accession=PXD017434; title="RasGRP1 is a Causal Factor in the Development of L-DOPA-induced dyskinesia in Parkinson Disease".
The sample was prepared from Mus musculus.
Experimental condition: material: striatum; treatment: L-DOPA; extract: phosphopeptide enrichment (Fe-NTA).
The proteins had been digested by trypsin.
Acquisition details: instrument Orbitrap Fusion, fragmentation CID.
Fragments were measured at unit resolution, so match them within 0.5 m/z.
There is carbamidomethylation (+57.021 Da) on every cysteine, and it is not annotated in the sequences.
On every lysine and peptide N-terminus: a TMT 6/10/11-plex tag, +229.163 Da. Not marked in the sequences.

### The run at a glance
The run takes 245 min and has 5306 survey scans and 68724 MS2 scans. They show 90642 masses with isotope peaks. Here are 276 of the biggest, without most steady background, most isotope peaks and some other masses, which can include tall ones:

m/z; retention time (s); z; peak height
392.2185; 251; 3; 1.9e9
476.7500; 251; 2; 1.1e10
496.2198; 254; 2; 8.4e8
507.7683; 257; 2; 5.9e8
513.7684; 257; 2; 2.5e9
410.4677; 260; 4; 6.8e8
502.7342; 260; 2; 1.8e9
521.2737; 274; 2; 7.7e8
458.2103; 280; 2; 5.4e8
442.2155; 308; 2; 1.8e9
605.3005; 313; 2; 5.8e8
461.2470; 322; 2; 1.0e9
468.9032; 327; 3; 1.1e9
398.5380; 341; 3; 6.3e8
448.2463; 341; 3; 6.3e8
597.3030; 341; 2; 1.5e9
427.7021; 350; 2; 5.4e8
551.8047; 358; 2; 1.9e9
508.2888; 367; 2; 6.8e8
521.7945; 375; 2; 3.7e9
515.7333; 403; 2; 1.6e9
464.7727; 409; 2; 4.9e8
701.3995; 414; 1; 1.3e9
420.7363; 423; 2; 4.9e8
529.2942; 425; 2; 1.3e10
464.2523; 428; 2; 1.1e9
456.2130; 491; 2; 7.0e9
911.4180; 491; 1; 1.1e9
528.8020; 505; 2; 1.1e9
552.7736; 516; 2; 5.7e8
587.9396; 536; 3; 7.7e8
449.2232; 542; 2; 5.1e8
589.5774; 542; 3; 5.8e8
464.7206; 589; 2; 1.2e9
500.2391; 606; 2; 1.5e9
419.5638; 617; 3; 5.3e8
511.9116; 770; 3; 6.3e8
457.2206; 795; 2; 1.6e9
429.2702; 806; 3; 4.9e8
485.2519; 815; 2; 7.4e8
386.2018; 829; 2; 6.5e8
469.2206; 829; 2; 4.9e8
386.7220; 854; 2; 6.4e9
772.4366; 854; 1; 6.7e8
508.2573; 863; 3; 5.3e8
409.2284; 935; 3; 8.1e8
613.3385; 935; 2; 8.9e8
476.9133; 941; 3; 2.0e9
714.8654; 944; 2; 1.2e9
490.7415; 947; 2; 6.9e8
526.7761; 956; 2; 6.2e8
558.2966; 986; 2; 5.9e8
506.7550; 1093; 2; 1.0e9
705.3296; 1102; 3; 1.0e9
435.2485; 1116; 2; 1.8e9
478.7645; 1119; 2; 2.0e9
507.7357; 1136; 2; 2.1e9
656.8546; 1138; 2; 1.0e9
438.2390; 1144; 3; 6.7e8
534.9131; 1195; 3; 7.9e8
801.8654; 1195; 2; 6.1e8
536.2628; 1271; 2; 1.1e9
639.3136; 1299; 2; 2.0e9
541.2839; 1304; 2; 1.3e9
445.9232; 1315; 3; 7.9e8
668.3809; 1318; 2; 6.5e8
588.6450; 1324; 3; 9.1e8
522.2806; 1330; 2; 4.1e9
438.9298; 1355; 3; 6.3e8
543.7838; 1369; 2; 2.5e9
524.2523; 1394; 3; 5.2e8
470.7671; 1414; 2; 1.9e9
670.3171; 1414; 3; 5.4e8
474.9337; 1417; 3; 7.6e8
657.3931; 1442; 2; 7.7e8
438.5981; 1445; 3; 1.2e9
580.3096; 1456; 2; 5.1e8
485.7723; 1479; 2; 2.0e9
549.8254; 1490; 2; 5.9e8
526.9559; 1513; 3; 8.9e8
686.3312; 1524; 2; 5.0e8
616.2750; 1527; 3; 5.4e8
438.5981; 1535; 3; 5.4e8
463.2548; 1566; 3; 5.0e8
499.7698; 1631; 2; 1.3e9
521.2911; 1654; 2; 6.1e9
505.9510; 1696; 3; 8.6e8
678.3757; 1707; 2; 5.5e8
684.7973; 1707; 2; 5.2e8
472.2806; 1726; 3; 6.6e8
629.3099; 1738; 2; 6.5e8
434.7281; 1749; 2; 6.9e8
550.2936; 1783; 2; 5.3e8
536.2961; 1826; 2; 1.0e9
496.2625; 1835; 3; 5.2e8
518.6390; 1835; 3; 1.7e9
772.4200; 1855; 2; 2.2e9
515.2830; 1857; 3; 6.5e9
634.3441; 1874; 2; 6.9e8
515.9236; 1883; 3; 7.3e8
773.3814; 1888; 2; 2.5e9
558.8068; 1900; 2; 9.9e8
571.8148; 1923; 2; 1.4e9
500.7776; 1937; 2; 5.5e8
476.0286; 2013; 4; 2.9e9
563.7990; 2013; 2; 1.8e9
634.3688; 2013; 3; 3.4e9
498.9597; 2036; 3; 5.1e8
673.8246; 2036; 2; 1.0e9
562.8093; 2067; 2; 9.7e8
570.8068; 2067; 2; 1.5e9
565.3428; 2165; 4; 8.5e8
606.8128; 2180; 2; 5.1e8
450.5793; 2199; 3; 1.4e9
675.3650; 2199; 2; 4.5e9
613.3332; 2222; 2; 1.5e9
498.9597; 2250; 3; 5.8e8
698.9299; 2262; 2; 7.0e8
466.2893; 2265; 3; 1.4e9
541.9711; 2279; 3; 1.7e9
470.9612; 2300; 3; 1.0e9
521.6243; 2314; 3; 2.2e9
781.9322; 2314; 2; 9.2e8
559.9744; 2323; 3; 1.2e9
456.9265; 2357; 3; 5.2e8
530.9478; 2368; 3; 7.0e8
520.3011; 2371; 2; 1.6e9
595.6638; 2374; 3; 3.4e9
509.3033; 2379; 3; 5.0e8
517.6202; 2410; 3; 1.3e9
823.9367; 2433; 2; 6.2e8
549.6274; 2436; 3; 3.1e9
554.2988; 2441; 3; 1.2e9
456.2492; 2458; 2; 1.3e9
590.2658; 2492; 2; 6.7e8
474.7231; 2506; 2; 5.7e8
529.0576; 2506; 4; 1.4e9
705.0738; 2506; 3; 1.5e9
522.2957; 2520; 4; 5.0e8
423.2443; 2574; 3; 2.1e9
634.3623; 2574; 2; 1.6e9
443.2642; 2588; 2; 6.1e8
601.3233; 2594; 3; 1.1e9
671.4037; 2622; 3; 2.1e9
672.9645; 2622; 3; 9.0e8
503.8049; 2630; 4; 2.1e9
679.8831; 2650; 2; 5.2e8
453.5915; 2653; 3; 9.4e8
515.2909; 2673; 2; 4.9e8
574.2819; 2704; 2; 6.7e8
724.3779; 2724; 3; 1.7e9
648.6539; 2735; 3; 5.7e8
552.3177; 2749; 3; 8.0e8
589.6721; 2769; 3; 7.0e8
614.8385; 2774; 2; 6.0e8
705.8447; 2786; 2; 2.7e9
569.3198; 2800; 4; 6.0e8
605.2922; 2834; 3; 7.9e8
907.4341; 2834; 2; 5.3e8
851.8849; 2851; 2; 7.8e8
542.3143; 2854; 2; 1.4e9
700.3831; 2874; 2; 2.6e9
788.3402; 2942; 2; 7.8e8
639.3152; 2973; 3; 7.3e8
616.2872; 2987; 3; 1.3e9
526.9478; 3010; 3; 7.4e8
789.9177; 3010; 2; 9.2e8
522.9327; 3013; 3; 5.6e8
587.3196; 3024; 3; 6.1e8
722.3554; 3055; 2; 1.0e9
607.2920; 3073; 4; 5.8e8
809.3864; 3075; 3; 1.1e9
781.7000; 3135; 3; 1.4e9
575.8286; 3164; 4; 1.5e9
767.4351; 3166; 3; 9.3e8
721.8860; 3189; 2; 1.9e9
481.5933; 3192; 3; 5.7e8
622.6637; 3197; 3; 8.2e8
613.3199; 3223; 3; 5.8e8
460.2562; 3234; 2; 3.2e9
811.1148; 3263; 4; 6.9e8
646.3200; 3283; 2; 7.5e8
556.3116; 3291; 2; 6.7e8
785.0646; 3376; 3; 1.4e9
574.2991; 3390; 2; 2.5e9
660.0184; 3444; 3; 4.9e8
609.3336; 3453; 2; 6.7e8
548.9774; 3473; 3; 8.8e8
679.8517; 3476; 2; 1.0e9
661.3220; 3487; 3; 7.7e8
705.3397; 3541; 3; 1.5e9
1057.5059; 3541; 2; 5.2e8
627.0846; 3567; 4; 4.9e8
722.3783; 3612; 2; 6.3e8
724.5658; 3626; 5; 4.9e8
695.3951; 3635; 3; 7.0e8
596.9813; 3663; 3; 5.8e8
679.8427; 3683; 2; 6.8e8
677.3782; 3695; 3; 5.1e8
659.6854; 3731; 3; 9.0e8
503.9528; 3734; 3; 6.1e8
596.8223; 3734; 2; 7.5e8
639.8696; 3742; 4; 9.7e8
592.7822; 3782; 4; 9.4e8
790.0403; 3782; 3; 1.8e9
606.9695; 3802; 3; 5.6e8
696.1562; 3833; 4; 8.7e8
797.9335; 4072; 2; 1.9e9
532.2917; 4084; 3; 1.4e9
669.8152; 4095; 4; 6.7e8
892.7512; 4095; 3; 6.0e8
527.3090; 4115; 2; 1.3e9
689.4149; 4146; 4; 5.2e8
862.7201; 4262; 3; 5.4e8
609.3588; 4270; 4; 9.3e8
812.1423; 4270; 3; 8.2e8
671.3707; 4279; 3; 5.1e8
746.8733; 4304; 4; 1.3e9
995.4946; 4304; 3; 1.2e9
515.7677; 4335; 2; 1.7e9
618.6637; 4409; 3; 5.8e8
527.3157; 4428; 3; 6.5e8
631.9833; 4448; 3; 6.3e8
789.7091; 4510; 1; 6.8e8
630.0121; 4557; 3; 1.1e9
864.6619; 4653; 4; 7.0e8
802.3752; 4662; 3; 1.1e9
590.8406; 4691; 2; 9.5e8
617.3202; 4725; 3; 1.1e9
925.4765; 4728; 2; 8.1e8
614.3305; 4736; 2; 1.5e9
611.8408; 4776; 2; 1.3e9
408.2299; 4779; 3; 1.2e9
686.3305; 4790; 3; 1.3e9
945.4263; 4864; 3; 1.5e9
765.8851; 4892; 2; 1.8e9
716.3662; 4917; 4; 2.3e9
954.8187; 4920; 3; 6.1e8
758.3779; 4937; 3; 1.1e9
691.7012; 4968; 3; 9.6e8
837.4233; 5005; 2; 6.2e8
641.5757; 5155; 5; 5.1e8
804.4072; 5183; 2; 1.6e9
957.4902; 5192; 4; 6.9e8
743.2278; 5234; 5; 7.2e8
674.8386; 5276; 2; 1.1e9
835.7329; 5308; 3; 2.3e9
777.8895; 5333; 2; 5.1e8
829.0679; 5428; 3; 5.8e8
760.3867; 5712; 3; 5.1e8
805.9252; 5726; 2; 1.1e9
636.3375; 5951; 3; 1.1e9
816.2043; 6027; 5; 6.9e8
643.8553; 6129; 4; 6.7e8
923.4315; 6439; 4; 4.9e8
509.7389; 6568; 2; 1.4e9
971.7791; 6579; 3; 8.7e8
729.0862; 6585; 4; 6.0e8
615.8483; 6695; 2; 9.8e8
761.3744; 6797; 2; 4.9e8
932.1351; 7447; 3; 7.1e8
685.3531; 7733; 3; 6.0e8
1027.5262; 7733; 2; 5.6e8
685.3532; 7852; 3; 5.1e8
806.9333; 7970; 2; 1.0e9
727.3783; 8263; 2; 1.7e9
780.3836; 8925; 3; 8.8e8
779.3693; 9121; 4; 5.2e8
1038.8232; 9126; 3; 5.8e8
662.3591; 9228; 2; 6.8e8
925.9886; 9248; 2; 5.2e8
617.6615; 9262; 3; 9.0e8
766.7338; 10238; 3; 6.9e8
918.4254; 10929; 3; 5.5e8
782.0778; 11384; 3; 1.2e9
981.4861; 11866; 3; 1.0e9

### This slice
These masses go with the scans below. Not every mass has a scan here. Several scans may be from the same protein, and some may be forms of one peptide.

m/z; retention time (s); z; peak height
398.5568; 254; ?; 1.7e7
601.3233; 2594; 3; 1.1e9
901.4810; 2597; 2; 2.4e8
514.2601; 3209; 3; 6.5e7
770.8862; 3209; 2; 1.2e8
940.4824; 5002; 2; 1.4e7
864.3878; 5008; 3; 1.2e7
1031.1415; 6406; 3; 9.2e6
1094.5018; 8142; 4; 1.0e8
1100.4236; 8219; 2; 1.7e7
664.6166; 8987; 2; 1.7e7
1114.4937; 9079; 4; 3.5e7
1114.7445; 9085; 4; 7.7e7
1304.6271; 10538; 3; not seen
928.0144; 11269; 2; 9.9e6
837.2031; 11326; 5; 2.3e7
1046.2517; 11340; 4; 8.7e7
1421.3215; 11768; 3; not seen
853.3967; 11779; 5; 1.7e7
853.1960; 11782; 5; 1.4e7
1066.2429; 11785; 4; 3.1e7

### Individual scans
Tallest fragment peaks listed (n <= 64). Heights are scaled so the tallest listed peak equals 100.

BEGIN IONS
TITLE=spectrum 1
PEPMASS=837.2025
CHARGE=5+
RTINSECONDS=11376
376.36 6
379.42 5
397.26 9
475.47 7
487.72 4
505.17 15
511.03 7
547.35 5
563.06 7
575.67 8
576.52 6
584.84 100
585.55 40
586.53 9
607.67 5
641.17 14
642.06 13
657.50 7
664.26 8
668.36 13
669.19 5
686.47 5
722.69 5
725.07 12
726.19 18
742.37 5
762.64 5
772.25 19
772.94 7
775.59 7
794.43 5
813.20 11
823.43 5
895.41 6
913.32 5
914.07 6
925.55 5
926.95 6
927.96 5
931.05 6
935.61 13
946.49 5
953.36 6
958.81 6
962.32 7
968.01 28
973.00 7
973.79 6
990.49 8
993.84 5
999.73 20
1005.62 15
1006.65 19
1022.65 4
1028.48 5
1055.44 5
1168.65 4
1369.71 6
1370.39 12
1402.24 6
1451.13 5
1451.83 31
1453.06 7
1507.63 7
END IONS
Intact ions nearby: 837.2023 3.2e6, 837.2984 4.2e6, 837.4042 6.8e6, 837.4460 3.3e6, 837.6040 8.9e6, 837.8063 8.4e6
Peak labels:
376.36	y1
487.72	y7++
505.17	y2
584.84	y9++
641.17	y10++
668.36	b11++
725.07	b12++
772.25	y5
931.05	y15++
1168.65	y9
1369.71	b24++
1402.24	b25-H3PO4++
1451.13	b25++
Leading candidate: GHDLSPLASDILTNTSGS(ph)MDEGDDYLPPTTPAVEK
Assignment confidence: very low, 25%
Lower-ranked matches: GHDLSPLASDILTNTS(ph)GSMDEGDDYLPPTTPAVEK - very low, 25%; GHDLSPLASDILTNTSGSMDEGDDY(ph)LPPTTPAVEK - very low, 15%; GHDLSPLASDILTNT(ph)SGSMDEGDDYLPPTTPAVEK - very low, 10%
The fragments leave the site open.
Protein: Microtubule-associated protein 2 (Map2, P20357), if the peptide is right

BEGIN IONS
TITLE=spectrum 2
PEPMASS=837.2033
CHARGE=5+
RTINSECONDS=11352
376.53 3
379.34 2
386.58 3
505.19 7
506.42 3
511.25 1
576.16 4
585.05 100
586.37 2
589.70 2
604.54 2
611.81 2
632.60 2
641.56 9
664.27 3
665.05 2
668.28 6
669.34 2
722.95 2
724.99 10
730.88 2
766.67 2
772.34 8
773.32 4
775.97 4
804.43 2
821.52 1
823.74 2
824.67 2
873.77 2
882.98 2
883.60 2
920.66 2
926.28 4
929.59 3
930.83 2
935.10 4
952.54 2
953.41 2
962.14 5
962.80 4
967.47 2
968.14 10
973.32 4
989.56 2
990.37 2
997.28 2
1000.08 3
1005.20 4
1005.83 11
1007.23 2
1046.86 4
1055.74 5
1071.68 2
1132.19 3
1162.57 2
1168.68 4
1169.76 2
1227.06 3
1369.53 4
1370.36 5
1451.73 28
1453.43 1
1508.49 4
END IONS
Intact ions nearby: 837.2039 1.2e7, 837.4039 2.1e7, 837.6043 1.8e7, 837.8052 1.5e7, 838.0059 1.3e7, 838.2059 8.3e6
Peak labels:
505.19	y2
585.05	y9++
586.37	y3-H2O
611.81	b10++
641.56	y10++
668.28	b11++
724.99	b12++
772.34	y5
773.32	y5 M+1
882.98	b15++
989.56	b18-H3PO4++
1071.68	y8
1168.68	y9
1169.76	y9 M+1
1369.53	b24++
Leading candidate: GHDLSPLASDILTNTSGS(ph)MDEGDDYLPPTTPAVEK
Assignment confidence: low, 50%
Lower-ranked matches: GHDLSPLASDILTNTS(ph)GSMDEGDDYLPPTTPAVEK - very low, 30%; GHDLSPLASDILT(ph)NTSGSMDEGDDYLPPTTPAVEK - very low, 10%; GHDLSPLASDILTNT(ph)SGSMDEGDDYLPPTTPAVEK - very low, 5%
The fragments leave the site open.
Protein: Microtubule-associated protein 2 (Map2, P20357)

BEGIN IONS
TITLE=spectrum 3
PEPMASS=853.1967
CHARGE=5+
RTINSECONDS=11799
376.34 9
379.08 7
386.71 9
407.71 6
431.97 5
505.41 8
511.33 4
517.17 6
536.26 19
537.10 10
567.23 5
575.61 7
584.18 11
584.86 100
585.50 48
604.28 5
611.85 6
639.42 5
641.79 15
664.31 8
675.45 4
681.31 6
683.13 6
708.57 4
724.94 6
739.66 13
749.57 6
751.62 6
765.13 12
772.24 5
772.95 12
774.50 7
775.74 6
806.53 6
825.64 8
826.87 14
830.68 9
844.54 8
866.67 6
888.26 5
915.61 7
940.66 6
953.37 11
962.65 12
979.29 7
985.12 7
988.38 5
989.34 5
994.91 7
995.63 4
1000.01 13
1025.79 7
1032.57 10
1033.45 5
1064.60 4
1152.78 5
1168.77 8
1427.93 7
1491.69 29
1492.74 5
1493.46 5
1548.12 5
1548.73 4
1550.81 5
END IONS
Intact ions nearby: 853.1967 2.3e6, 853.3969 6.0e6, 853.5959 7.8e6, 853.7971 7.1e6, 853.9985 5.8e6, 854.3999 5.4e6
Peak labels:
376.34	y1
386.71	y5++
505.41	y2
511.33	a3
536.26	y8++
584.86	y9++
611.85	b10++
641.79	y10++
675.45	y4
724.94	b12++
739.66	b5
866.67	y14++
1152.78	b20-H3PO4++
1168.77	y9
1427.93	y11-NH3
Leading candidate: GHDLSPLASDILTNTS(ph)GS(ph)MDEGDDYLPPTTPAVEK
Assignment confidence: very low, 20%
Lower-ranked matches: GHDLSPLASDILTNT(ph)SGS(ph)MDEGDDYLPPTTPAVEK - very low, 10%; GHDLSPLASDILT(ph)NTSGS(ph)MDEGDDYLPPTTPAVEK - very low, 5%; GHDLSPLASDILTNT(ph)S(ph)GSMDEGDDYLPPTTPAVEK - very low, 5%
The fragments leave the site open.
Protein: Microtubule-associated protein 2 (Map2, P20357), if the peptide is right

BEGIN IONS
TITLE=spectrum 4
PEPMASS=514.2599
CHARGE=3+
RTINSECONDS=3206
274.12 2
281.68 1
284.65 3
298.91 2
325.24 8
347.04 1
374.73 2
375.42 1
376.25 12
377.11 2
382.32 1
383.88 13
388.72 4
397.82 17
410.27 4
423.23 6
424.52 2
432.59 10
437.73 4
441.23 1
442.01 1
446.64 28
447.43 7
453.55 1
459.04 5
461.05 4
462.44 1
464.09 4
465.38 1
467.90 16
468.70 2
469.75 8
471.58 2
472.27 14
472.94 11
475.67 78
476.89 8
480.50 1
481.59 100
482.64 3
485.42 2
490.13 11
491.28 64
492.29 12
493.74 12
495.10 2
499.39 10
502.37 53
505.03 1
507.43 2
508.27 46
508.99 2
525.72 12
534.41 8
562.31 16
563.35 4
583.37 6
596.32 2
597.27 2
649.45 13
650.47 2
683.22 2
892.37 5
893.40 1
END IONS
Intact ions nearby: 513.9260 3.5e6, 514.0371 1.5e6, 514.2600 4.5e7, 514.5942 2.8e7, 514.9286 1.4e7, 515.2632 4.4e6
Peak labels:
325.24	y4++
376.25	y1
377.11	y1 M+1
397.82	b6-H3PO4++
437.73	b6-H2O++
446.64	b6++
472.94	y7++
481.59	precursor-H3PO4+++
490.13	b7++
491.28	y2
492.29	y2 M+1
499.39	b3-H3PO4
508.27	precursor-H2O+++
525.72	b8++
534.41	b9-H3PO4++
562.31	y3
563.35	y3 M+1
596.32	b4-H3PO4
649.45	y4
650.47	y4 M+1
892.37	b6
893.40	b6 M+1
Leading candidate: EAS(ph)PPTSADK
Assignment confidence: very high, 99%
Protein: Microtubule-associated protein 2 (Map2, P20357)

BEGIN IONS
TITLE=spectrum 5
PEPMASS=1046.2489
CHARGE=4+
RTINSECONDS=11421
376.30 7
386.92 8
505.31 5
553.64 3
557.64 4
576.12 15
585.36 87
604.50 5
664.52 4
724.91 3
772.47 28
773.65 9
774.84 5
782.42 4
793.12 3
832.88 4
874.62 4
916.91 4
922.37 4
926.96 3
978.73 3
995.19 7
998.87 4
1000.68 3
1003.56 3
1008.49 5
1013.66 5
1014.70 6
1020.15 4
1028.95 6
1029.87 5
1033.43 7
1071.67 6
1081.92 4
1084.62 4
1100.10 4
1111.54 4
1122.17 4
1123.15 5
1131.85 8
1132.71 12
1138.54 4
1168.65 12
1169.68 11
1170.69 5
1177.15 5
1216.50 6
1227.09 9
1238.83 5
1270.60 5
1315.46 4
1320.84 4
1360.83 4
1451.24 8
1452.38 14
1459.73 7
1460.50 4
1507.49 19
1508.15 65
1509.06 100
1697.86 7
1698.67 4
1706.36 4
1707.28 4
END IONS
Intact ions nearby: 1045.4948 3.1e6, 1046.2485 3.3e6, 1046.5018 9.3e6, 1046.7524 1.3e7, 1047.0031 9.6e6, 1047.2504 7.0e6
Peak labels:
376.30	y1
386.92	y5++
505.31	y2
576.12	y9-H2O++
604.50	y3
724.91	b12++
772.47	y5
773.65	y5 M+1
995.19	b17++
1071.67	y8
1168.65	y9
1177.15	b21-H3PO4++
1320.84	b24-H3PO4++
1451.24	b25++
1508.15	b26++
Leading candidate: GHDLSPLASDILTNTS(ph)GSMDEGDDYLPPTTPAVEK
Assignment confidence: very low, 20%
Lower-ranked matches: GHDLSPLASDILTNTSGS(ph)MDEGDDYLPPTTPAVEK - very low, 20%; GHDLSPLASDILTNT(ph)SGSMDEGDDYLPPTTPAVEK - very low, 15%; GHDLSPLASDILT(ph)NTSGSMDEGDDYLPPTTPAVEK - very low, 15%
The fragments leave the site open.
Protein: Microtubule-associated protein 2 (Map2, P20357), if the peptide is right

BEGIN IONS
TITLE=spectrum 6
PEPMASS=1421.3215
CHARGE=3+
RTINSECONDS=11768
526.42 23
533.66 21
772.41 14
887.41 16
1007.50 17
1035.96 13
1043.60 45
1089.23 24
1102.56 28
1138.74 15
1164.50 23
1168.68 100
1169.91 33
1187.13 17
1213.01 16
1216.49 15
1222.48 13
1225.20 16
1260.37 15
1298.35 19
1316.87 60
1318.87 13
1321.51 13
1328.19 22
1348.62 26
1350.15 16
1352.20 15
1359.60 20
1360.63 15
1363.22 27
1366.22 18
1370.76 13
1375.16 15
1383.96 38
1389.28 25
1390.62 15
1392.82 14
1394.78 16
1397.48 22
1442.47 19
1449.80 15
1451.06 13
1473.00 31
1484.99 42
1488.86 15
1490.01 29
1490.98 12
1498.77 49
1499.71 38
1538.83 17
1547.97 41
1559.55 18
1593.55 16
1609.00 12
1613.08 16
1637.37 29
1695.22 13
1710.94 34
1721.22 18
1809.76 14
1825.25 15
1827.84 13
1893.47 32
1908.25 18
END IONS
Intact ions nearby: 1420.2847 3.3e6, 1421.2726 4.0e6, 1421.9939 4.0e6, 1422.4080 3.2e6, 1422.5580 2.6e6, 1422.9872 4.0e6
Peak labels:
772.41	y5
1168.68	y9
1260.37	y21++
1316.87	y22++
1318.87	y23-H3PO4++
1352.20	b23++
1375.16	y24-H3PO4++
1442.47	b25-H3PO4++
1498.77	b26-H3PO4++
1547.97	b26++
1695.22	b29++
1827.84	b15-NH3
Leading candidate: GHDLS(ph)PLASDILTNTSGS(ph)MDEGDDYLPPTTPAVEK
Assignment confidence: very low, 20%
Lower-ranked matches: GHDLS(ph)PLASDILTNTS(ph)GSMDEGDDYLPPTTPAVEK - very low, 20%; GHDLS(ph)PLAS(ph)DILTNTSGSMDEGDDYLPPTTPAVEK - very low, 10%; GHDLS(ph)PLASDILTNT(ph)SGSMDEGDDYLPPTTPAVEK - very low, 10%
The fragments leave the site open.
Protein: Microtubule-associated protein 2 (Map2, P20357), if the peptide is right

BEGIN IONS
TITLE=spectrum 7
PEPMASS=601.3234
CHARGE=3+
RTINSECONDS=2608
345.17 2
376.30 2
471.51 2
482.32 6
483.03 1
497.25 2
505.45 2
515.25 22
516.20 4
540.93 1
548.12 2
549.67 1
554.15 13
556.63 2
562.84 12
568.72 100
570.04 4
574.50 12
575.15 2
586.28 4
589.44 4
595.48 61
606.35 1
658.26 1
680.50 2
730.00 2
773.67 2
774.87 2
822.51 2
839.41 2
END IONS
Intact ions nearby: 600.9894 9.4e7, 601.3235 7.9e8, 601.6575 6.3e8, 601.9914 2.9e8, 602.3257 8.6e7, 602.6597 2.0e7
Peak labels:
345.17	b1
482.32	y4++
515.25	b3-H3PO4
516.20	b3-H3PO4 M+1
568.72	precursor-H3PO4+++
589.44	y3-NH3
Leading candidate: DTS(ph)PEKTEK
Assignment confidence: high, 90%
Lower-ranked matches: DT(ph)SPEKTEK - very low, 10%
The fragments leave the site open.
Protein: Microtubule-associated protein 2 (Map2, P20357)

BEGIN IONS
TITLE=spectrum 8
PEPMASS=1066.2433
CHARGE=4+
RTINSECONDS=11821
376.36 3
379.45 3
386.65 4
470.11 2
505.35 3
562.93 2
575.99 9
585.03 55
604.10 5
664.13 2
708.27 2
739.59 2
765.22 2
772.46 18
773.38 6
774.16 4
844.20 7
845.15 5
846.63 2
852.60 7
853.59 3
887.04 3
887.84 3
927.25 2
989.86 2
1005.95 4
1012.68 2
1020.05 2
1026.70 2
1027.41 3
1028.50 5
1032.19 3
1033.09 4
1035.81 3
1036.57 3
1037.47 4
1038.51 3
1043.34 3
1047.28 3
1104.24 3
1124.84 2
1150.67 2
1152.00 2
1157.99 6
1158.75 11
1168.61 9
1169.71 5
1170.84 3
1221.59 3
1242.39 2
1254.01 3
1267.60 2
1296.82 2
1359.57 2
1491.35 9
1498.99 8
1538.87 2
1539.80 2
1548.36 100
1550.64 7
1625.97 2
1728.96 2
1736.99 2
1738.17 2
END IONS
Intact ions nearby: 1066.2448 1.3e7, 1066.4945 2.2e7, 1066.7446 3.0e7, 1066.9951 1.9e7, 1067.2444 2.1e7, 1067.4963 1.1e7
Peak labels:
376.36	y1
505.35	y2
575.99	y9-H2O++
585.03	y9++
708.27	b11++
772.46	y5
773.38	y5 M+1
989.86	b18-H3PO4++
1028.50	y16++
1104.24	b19++
1150.67	y9-H2O
1168.61	y9
1169.71	y9 M+1
1491.35	b25++
Leading candidate: GHDLSPLAS(ph)DILTNTSGSMDEGDDY(ph)LPPTTPAVEK
Assignment confidence: very low, 5%
Lower-ranked matches: GHDLS(ph)PLASDILTNTSGSMDEGDDY(ph)LPPTTPAVEK - very low, 5%; GHDLS(ph)PLASDILTNTSGSMDEGDDYLPPTT(ph)PAVEK - very low, 5%; GHDLS(ph)PLASDILTNTSGS(ph)MDEGDDYLPPTTPAVEK - very low, 5%
The fragments leave the site open.
Protein: Microtubule-associated protein 2 (Map2, P20357), if the peptide is right

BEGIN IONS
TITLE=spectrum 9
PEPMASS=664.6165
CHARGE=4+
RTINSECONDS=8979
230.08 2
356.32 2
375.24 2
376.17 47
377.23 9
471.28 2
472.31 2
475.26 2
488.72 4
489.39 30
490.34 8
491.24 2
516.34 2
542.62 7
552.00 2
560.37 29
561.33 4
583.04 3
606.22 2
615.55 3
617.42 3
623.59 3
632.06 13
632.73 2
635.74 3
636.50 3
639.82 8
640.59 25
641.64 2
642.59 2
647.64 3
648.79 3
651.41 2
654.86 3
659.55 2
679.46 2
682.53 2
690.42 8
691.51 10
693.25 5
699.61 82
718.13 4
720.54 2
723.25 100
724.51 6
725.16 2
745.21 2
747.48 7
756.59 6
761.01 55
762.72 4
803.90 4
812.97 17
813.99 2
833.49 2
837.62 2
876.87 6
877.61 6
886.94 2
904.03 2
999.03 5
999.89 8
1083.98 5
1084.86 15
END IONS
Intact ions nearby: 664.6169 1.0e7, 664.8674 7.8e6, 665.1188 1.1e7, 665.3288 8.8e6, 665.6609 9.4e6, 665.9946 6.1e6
Peak labels:
376.17	y1
377.23	y1 M+1
471.28	y2-H2O
489.39	y2
490.34	y2 M+1
560.37	y3
561.33	y3 M+1
640.59	precursor-H3PO4++++
659.55	y4
723.25	y11++
756.59	b9++
812.97	b10++
876.87	b11++
999.03	b13++
1083.98	b15++
Leading candidate: KETS(ph)PETSLIQDEVALK
Assignment confidence: moderate, 75%
Lower-ranked matches: KET(ph)SPETSLIQDEVALK - very low, 10%; KETSPETS(ph)LIQDEVALK - very low, 10%
The fragments leave the site open.
Protein: Microtubule-associated protein 2 (Map2, P20357)

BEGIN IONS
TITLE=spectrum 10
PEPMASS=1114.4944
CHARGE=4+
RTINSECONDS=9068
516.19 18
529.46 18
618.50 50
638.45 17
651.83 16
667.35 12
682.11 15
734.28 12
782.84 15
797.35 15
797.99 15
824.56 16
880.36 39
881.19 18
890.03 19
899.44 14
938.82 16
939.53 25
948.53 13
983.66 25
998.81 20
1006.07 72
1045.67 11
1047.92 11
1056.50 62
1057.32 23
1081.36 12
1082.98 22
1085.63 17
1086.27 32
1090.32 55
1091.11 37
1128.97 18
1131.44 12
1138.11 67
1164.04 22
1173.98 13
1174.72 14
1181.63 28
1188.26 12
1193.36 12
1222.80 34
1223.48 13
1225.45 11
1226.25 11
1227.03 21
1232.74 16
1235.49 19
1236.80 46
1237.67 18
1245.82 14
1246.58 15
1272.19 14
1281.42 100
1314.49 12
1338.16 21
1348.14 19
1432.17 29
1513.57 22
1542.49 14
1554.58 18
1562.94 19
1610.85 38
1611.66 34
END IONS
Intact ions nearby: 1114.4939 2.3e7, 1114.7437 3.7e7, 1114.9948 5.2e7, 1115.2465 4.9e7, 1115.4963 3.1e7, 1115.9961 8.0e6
Peak labels:
516.19	b3
618.50	y10++
682.11	b5-H3PO4
880.36	y7
881.19	y7 M+1
1006.07	y17++
1056.50	y18++
1090.32	precursor-H3PO4++++
1138.11	y9
1173.98	b21-H3PO4++
1181.63	y20++
1222.80	b21++
1235.49	y10
1245.82	y21++
1281.42	y22++ or y34+++
1348.14	y11
1610.85	b28++
Leading candidate: ASQPS(ph)PPAQEAGYSTLAQSYTPDHPSELPEEPSS(ph)PQER
Assignment confidence: moderate, 75%
Lower-ranked matches: ASQPS(ph)PPAQEAGYSTLAQSYTPDHPSELPEEPS(ph)SPQER - very low, 10%
The fragments leave the site open.
Protein: Microtubule-associated protein 2 (Map2, P20357)

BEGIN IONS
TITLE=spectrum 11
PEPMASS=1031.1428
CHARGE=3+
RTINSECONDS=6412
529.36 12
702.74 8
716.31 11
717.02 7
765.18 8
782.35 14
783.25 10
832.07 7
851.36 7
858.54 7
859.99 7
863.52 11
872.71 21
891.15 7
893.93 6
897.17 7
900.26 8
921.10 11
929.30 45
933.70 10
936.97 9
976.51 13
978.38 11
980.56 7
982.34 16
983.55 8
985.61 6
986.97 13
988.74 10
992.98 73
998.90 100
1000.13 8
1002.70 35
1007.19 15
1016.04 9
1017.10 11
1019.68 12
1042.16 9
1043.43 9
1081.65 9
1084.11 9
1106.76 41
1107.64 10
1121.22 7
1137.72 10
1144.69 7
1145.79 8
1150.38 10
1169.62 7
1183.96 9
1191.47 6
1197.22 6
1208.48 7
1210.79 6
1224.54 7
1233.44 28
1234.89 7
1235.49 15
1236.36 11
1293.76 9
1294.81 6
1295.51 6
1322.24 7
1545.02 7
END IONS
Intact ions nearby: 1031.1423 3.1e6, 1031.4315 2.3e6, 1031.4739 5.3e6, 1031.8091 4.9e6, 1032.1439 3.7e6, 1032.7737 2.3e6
Peak labels:
529.36	y4
716.31	b11++
765.18	y6-H2O
782.35	y7-H3PO4 or y14-H3PO4++
863.52	b14-H2O++ or y7-NH3
872.71	b14++
900.26	y15++
929.30	b15++
980.56	b7
998.90	precursor-H3PO4+++
1042.16	b17++
1081.65	b8
1106.76	b18++
1233.44	b21-H3PO4++
1235.49	y10
1236.36	y10 M+1
1293.76	b10
1294.81	b10 M+1
Leading candidate: STLAQSYTPDHPSELPEEPSS(ph)PQER
Assignment confidence: moderate, 65%
Lower-ranked matches: STLAQSYTPDHPSELPEEPS(ph)SPQER - very low, 15%
The fragments leave the site open.
Protein: Microtubule-associated protein 2 (Map2, P20357), if the peptide is right

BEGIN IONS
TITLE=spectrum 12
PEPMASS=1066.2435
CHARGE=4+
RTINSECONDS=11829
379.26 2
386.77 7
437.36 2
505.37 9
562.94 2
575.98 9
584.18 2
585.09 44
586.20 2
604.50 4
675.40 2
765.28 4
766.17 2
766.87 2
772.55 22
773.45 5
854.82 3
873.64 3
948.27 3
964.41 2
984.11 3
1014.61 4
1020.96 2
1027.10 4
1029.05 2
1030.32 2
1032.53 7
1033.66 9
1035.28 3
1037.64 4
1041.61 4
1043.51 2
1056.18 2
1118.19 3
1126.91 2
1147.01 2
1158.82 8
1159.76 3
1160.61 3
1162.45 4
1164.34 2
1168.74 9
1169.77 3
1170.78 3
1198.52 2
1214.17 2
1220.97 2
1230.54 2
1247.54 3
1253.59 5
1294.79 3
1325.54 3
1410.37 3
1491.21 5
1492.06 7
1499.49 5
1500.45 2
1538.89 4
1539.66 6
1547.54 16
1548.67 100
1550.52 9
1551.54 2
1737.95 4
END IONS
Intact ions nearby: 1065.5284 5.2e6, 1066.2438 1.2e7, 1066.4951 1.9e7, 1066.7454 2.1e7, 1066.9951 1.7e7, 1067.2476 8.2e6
Peak labels:
386.77	y5++
437.36	y6++
505.37	y2
575.98	y9-H2O++
585.09	y9++
604.50	y3
675.40	y4
772.55	y5
773.45	y5 M+1
873.64	y6
1035.28	b17++
1168.74	y9
1169.77	y9 M+1
1294.79	b22++
1491.21	b25++
1547.54	b27-H3PO4++ or b26++
Leading candidate: GHDLS(ph)PLASDILTNTS(ph)GSMDEGDDYLPPTTPAVEK
Assignment confidence: very low, 20%
Lower-ranked matches: GHDLS(ph)PLASDILTNTSGS(ph)MDEGDDYLPPTTPAVEK - very low, 20%; GHDLSPLAS(ph)DILTNTS(ph)GSMDEGDDYLPPTTPAVEK - very low, 10%; GHDLS(ph)PLASDILTNT(ph)SGSMDEGDDYLPPTTPAVEK - very low, 5%
The fragments leave the site open.
Protein: Microtubule-associated protein 2 (Map2, P20357), if the peptide is right

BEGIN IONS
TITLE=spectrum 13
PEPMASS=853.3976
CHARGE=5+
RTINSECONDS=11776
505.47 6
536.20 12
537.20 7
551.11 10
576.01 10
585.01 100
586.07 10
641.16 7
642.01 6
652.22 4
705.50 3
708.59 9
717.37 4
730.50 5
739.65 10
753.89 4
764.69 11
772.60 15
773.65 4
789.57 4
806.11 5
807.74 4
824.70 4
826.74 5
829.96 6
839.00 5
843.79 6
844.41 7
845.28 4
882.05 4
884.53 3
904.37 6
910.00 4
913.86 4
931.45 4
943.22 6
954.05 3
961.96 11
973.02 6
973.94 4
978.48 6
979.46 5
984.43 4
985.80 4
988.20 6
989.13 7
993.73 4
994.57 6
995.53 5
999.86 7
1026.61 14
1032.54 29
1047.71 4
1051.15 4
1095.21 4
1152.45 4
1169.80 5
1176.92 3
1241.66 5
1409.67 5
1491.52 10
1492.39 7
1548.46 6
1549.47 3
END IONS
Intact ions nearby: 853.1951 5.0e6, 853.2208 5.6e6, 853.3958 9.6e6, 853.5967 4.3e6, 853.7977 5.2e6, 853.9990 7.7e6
Peak labels:
505.47	y2
536.20	y8++
551.11	b8++
585.01	y9++
708.59	b11++
764.69	b12++
772.60	y5
773.65	y5 M+1
913.86	b15-H3PO4++
1095.21	b19-H3PO4++
1152.45	b20-H3PO4++
1409.67	b24++
1491.52	b25++
Leading candidate: GHDLS(ph)PLASDILT(ph)NTSGSMDEGDDYLPPTTPAVEK via the M+1 peak
Assignment confidence: very low, 15%
Lower-ranked matches: GHDLS(ph)PLAS(ph)DILTNTSGSMDEGDDYLPPTTPAVEK via the M+1 peak - very low, 15%; GHDLSPLAS(ph)DILT(ph)NTSGSMDEGDDYLPPTTPAVEK via the M+1 peak - very low, 10%; GHDLS(ph)PLASDILTNT(ph)SGSMDEGDDYLPPTTPAVEK via the M+1 peak - very low, 10%
The fragments leave the site open.
Protein: Microtubule-associated protein 2 (Map2, P20357), if the peptide is right

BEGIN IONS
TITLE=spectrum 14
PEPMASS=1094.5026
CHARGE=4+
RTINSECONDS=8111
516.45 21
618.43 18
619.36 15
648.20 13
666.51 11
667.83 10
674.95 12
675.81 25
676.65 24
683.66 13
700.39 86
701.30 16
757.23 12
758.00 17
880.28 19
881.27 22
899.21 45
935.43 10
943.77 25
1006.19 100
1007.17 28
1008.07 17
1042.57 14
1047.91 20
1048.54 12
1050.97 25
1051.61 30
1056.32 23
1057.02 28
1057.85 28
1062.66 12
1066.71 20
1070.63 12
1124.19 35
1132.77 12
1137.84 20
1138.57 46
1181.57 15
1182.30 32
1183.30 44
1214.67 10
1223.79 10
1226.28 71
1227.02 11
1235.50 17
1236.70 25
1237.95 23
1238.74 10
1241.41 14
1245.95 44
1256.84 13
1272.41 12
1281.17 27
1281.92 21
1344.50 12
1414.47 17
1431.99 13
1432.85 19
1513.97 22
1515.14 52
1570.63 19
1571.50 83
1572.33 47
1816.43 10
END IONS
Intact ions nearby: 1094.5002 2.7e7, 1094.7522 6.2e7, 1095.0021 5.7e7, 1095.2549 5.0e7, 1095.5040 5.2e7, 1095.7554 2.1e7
Peak labels:
516.45	b3
618.43	y10++
674.95	y11++
700.39	b5
701.30	b5 M+1
880.28	y7
1006.19	y17++
1050.97	b19++
1132.77	b20++ or y20-H3PO4++
1137.84	y19++ or y30+++
1138.57	y9
1181.57	y20++
1183.30	b21++
1226.28	y33+++
1235.50	y10
1236.70	y21-H2O++
1245.95	y21++
1281.17	y22++
1431.99	y25++
1513.97	b13 or b27++
1570.63	b28++
Leading candidate: ASQPSPPAQEAGYSTLAQSYTPDHPSELPEEPSS(ph)PQER
Assignment confidence: moderate, 65%
Lower-ranked matches: ASQPSPPAQEAGYSTLAQSYTPDHPSELPEEPS(ph)SPQER - very low, 20%
The fragments leave the site open.
Protein: Microtubule-associated protein 2 (Map2, P20357)

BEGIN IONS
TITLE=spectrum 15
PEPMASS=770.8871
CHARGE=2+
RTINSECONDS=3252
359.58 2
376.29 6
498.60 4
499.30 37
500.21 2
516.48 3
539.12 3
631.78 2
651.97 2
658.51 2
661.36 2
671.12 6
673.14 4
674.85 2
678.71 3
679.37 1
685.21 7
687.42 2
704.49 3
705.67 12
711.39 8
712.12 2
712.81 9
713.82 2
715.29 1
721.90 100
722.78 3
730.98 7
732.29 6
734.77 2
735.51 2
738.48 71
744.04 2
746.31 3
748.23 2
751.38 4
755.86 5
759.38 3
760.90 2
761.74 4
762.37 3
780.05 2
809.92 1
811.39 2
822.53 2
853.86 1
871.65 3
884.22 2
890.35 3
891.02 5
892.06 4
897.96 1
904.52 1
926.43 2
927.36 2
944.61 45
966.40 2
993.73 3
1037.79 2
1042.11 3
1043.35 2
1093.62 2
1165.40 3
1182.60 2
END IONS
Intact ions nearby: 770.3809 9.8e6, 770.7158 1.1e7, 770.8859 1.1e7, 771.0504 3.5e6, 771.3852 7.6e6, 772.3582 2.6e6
Peak labels:
376.29	y1
499.30	b3-H3PO4
500.21	b3-H3PO4 M+1
721.90	precursor-H3PO4++
732.29	y5-H2O
926.43	y7-H2O
944.61	y7
Leading candidate: EAS(ph)PPTSADK
Assignment confidence: low, 40%
Lower-ranked matches: EASPPTS(ph)ADK - low, 40%; EASPPT(ph)SADK - very low, 10%
The fragments leave the site open.
Protein: Microtubule-associated protein 2 (Map2, P20357)

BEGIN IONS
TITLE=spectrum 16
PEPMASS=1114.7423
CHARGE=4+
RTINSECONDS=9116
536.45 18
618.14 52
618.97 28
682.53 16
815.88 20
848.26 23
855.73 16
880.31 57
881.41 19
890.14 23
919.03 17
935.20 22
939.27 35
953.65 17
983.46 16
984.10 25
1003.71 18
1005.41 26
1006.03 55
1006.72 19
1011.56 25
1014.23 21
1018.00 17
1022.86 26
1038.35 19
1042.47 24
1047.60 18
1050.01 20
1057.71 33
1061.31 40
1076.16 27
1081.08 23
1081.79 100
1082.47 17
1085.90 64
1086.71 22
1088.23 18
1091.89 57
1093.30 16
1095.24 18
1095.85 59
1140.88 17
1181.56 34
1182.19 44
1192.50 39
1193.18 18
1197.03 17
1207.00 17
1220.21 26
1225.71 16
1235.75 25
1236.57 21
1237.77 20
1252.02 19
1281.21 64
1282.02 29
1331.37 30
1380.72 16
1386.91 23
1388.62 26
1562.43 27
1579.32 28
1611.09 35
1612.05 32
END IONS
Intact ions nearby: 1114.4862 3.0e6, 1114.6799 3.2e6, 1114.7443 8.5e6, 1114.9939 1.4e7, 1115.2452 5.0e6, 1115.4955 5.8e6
Peak labels:
880.31	y7
881.41	y7 M+1
1006.03	y17++
1181.56	y20++
1281.21	y22++
1611.09	b28++
Leading candidate: ASQPS(ph)PPAQEAGYSTLAQSYTPDHPSELPEEPSS(ph)PQER via the M+1 peak
Assignment confidence: very low, 35%
Lower-ranked matches: ASQPS(ph)PPAQEAGYSTLAQSYTPDHPSELPEEPS(ph)SPQER via the M+1 peak - very low, 5%; AS(ph)QPSPPAQEAGYSTLAQSYTPDHPSELPEEPSS(ph)PQER via the M+1 peak - very low, 5%
The fragments leave the site open.
Protein: Microtubule-associated protein 2 (Map2, P20357), if the peptide is right

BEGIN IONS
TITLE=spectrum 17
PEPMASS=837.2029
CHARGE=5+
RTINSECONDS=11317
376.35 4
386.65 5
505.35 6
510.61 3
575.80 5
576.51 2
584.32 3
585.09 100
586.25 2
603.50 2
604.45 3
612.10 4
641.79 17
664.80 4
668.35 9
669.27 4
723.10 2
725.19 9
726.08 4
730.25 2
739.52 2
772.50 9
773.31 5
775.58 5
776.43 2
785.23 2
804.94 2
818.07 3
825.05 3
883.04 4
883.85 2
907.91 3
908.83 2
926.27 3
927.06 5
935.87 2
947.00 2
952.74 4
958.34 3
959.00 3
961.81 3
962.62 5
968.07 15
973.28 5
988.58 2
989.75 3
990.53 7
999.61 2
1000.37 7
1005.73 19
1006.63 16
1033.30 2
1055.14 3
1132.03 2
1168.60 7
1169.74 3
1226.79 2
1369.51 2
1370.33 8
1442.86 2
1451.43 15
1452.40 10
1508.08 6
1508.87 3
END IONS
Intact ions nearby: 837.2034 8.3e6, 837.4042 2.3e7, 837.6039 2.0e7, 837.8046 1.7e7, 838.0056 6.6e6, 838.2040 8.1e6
Peak labels:
376.35	y1
505.35	y2
585.09	y9++
604.45	y3
641.79	y10++
668.35	b11++
725.19	b12++
739.52	b5
772.50	y5
773.31	y5 M+1
989.75	b18-H3PO4++
1055.14	b19-H3PO4++
1168.60	y9
1169.74	y9 M+1
1451.43	b25++
Leading candidate: GHDLSPLASDILTNTSGS(ph)MDEGDDYLPPTTPAVEK
Assignment confidence: low, 50%
Lower-ranked matches: GHDLSPLASDILTNTS(ph)GSMDEGDDYLPPTTPAVEK - very low, 35%; GHDLSPLASDILTNT(ph)SGSMDEGDDYLPPTTPAVEK - very low, 10%
The fragments leave the site open.
Protein: Microtubule-associated protein 2 (Map2, P20357)

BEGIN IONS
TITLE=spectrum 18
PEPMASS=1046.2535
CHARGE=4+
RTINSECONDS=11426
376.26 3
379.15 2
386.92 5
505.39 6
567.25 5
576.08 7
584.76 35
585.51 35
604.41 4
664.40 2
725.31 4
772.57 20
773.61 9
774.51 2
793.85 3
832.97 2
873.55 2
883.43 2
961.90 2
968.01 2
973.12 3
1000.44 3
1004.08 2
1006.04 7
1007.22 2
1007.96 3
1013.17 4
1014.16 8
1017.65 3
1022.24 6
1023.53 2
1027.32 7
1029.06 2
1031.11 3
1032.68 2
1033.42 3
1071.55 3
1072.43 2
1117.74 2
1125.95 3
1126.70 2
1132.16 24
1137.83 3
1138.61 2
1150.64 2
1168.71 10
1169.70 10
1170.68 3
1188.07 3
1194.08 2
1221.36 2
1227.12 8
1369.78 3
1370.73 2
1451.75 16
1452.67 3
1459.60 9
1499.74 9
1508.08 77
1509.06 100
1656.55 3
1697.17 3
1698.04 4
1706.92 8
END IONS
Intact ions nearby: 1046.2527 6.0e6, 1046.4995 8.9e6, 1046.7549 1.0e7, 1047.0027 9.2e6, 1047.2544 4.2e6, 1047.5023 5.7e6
Peak labels:
376.26	y1
386.92	y5++
505.39	y2
584.76	y9++
604.41	y3
772.57	y5
773.61	y5 M+1
873.55	y6
1071.55	y8
1072.43	y8 M+1
1150.64	y9-H2O
1168.71	y9
1369.78	b24++
1508.08	b26++
Leading candidate: GHDLS(ph)PLASDILTNTSGSMDEGDDYLPPTTPAVEK
Assignment confidence: very low, 30%
Lower-ranked matches: GHDLSPLASDILTNTS(ph)GSMDEGDDYLPPTTPAVEK - very low, 15%; GHDLSPLASDILTNTSGS(ph)MDEGDDYLPPTTPAVEK - very low, 10%; GHDLSPLASDILT(ph)NTSGSMDEGDDYLPPTTPAVEK - very low, 10%
The fragments leave the site open.
Protein: Microtubule-associated protein 2 (Map2, P20357), if the peptide is right

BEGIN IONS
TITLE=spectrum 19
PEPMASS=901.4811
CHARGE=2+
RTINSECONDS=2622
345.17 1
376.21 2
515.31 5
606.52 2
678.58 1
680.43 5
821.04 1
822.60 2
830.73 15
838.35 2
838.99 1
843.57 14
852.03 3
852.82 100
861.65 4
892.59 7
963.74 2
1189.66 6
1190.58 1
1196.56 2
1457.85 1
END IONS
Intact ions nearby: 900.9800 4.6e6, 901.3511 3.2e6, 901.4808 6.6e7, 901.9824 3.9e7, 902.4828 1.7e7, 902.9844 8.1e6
Peak labels:
345.17	b1
376.21	y1
515.31	b3-H3PO4
680.43	y8-H3PO4++
852.82	precursor-H3PO4++
892.59	precursor-H2O++
1189.66	y6
1190.58	y6 M+1
1196.56	b6
Leading candidate: DTS(ph)PEKTEK
Assignment confidence: high, 95%
Protein: Microtubule-associated protein 2 (Map2, P20357)

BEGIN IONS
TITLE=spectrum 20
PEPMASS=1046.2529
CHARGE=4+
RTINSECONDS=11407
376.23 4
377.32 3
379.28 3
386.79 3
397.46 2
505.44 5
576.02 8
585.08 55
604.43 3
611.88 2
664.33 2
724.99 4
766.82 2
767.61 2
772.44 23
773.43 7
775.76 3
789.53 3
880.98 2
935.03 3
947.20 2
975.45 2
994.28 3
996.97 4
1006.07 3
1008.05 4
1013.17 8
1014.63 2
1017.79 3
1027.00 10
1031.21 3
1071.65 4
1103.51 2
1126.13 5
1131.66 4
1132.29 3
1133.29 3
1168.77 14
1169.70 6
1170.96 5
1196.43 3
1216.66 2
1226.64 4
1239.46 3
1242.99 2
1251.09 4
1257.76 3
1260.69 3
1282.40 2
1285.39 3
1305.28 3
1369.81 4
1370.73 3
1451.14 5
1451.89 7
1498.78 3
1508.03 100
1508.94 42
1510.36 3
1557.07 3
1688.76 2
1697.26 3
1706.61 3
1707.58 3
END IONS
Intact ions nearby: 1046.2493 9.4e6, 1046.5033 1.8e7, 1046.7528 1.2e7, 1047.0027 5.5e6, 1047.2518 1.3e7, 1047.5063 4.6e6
Peak labels:
376.23	y1
386.79	y5++
505.44	y2
585.08	y9++
604.43	y3
611.88	b10++
724.99	b12++
772.44	y5
773.43	y5 M+1
1071.65	y8
1126.13	y19++
1168.77	y9
1169.70	y9 M+1
1369.81	b24++
1451.14	b25++
1508.03	b26++
Leading candidate: GHDLSPLASDILTNTS(ph)GSMDEGDDYLPPTTPAVEK
Assignment confidence: very low, 20%
Lower-ranked matches: GHDLSPLASDILTNT(ph)SGSMDEGDDYLPPTTPAVEK - very low, 15%; GHDLSPLASDILT(ph)NTSGSMDEGDDYLPPTTPAVEK - very low, 15%; GHDLSPLASDILTNTSGS(ph)MDEGDDYLPPTTPAVEK - very low, 15%
The fragments leave the site open.
Protein: Microtubule-associated protein 2 (Map2, P20357), if the peptide is right

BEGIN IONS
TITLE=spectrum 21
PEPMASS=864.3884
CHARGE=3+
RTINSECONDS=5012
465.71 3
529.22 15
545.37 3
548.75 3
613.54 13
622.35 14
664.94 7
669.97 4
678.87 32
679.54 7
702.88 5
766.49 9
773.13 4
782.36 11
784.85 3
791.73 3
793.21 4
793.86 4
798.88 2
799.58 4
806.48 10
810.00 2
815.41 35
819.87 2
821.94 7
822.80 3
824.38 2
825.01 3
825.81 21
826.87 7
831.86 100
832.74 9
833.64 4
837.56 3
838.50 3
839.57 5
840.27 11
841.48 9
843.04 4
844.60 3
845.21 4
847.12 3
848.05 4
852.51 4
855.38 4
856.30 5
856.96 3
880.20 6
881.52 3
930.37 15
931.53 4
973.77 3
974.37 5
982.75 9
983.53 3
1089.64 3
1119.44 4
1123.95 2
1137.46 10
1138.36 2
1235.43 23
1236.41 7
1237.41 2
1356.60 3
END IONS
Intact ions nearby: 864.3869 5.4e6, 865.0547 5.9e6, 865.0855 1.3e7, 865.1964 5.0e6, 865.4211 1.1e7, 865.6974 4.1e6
Peak labels:
529.22	y4
622.35	b9++
678.87	b10++
782.36	y7-H3PO4 or y14-H3PO4++
793.21	b5
831.86	precursor-H3PO4+++
856.30	b13++
880.20	y7
930.37	b6
931.53	b6 M+1
982.75	b16-H3PO4++
1137.46	y10-H3PO4
1235.43	y10
1236.41	y10 M+1
1356.60	b10
Leading candidate: SYTPDHPSELPEEPSS(ph)PQER
Assignment confidence: moderate, 75%
Lower-ranked matches: SYTPDHPSELPEEPS(ph)SPQER - very low, 10%
The fragments leave the site open.
Protein: Microtubule-associated protein 2 (Map2, P20357)

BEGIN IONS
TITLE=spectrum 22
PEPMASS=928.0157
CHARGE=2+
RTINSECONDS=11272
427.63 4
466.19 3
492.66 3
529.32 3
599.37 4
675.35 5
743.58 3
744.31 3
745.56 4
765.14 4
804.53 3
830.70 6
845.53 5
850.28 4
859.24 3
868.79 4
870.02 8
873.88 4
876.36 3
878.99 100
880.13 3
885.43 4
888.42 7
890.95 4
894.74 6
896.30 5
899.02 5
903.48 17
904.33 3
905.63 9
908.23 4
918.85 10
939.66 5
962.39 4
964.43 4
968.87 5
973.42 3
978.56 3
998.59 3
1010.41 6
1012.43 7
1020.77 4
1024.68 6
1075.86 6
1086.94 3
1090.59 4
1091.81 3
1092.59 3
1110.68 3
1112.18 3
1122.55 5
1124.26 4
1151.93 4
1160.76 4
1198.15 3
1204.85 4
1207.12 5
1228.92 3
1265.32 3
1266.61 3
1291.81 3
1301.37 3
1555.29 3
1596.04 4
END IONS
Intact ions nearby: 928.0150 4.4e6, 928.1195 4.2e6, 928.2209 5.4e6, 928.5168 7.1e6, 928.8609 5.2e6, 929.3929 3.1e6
Peak labels:
529.32	b3
745.56	b5
830.70	y5
878.99	precursor-H3PO4++
918.85	precursor-H2O++
1092.59	y7-H2O
1110.68	y7
1228.92	y9-H3PO4
Leading candidate: DLATDLS(ph)LIEVK
Assignment confidence: low, 50%
Protein: Microtubule-associated protein 2 (Map2, P20357), if the peptide is right

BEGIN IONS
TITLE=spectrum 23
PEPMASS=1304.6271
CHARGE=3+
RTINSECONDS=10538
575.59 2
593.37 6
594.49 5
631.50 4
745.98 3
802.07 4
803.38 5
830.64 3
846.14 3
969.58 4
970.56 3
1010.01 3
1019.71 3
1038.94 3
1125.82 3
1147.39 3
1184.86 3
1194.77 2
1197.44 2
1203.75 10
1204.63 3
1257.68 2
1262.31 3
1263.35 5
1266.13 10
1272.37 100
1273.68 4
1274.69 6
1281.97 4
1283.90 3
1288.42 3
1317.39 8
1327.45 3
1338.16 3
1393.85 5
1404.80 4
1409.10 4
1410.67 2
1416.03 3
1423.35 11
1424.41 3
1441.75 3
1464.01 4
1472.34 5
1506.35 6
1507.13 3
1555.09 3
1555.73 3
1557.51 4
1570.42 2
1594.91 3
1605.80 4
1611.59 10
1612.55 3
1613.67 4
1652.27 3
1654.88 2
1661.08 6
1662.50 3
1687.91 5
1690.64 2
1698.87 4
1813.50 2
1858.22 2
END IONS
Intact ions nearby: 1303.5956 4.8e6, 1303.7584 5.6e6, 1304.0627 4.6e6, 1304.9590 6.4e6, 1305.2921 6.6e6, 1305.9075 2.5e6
Peak labels:
593.37	b3
631.50	y3
803.38	b5
969.58	b7-H3PO4
1203.75	y20++
1272.37	precursor-H3PO4+++
1423.35	y24++
1555.09	y26++
1611.59	y27++
Leading candidate: YTVPLPS(ph)PVQDSENLSGESGSFYEGTDDKVR
Assignment confidence: high, 85%
Protein: Microtubule-associated protein 2 (Map2, P20357)

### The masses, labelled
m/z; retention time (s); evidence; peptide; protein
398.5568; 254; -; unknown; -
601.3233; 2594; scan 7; DTS(ph)PEKTEK (site uncertain); Map2
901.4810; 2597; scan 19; DTS(ph)PEKTEK; Map2
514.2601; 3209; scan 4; EAS(ph)PPTSADK; Map2
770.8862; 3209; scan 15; EAS(ph)PPTSADK (site uncertain); Map2
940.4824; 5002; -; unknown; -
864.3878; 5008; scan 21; SYTPDHPSELPEEPSS(ph)PQER (site uncertain); Map2
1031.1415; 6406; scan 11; STLAQSYTPDHPSELPEEPSS(ph)PQER (uncertain); Map2, if the peptide is right
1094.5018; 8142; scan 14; ASQPSPPAQEAGYSTLAQSYTPDHPSELPEEPSS(ph)PQER (site uncertain); Map2
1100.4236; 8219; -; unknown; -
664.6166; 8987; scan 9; KETS(ph)PETSLIQDEVALK (site uncertain); Map2
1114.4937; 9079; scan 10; ASQPS(ph)PPAQEAGYSTLAQSYTPDHPSELPEEPSS(ph)PQER (site uncertain); Map2
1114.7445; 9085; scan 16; ASQPS(ph)PPAQEAGYSTLAQSYTPDHPSELPEEPSS(ph)PQER via the M+1 peak (only a guess); Map2, if the peptide is right
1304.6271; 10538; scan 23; YTVPLPS(ph)PVQDSENLSGESGSFYEGTDDKVR; Map2
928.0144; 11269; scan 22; DLATDLS(ph)LIEVK (only a guess); Map2, if the peptide is right
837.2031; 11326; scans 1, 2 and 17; GHDLSPLASDILTNTSGS(ph)MDEGDDYLPPTTPAVEK (site uncertain); Map2
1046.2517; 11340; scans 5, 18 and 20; GHDLS(ph)PLASDILTNTSGSMDEGDDYLPPTTPAVEK (only a guess); Map2, if the peptide is right
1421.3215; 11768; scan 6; GHDLS(ph)PLASDILTNTSGS(ph)MDEGDDYLPPTTPAVEK (only a guess); Map2, if the peptide is right
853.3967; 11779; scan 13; GHDLS(ph)PLASDILT(ph)NTSGSMDEGDDYLPPTTPAVEK via the M+1 peak (only a guess); Map2, if the peptide is right
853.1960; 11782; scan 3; GHDLSPLASDILTNTS(ph)GS(ph)MDEGDDYLPPTTPAVEK (only a guess); Map2, if the peptide is right
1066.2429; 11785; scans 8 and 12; GHDLS(ph)PLASDILTNTS(ph)GSMDEGDDYLPPTTPAVEK (only a guess); Map2, if the peptide is right

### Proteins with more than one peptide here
- Scans 2, 4, 7, 9, 10, 14, 15, 17, 19, 21 and 23: 7 peptides of Microtubule-associated protein 2 (Map2, P20357). These scans cover residues 622-659, 722-756, 877-907, 936-945, 1011-1019 and 1158-1174 of its 1828 residues. Scans 1, 3, 5, 6, 8, 11, 12, 13, 16, 18, 20 and 22 may belong here too.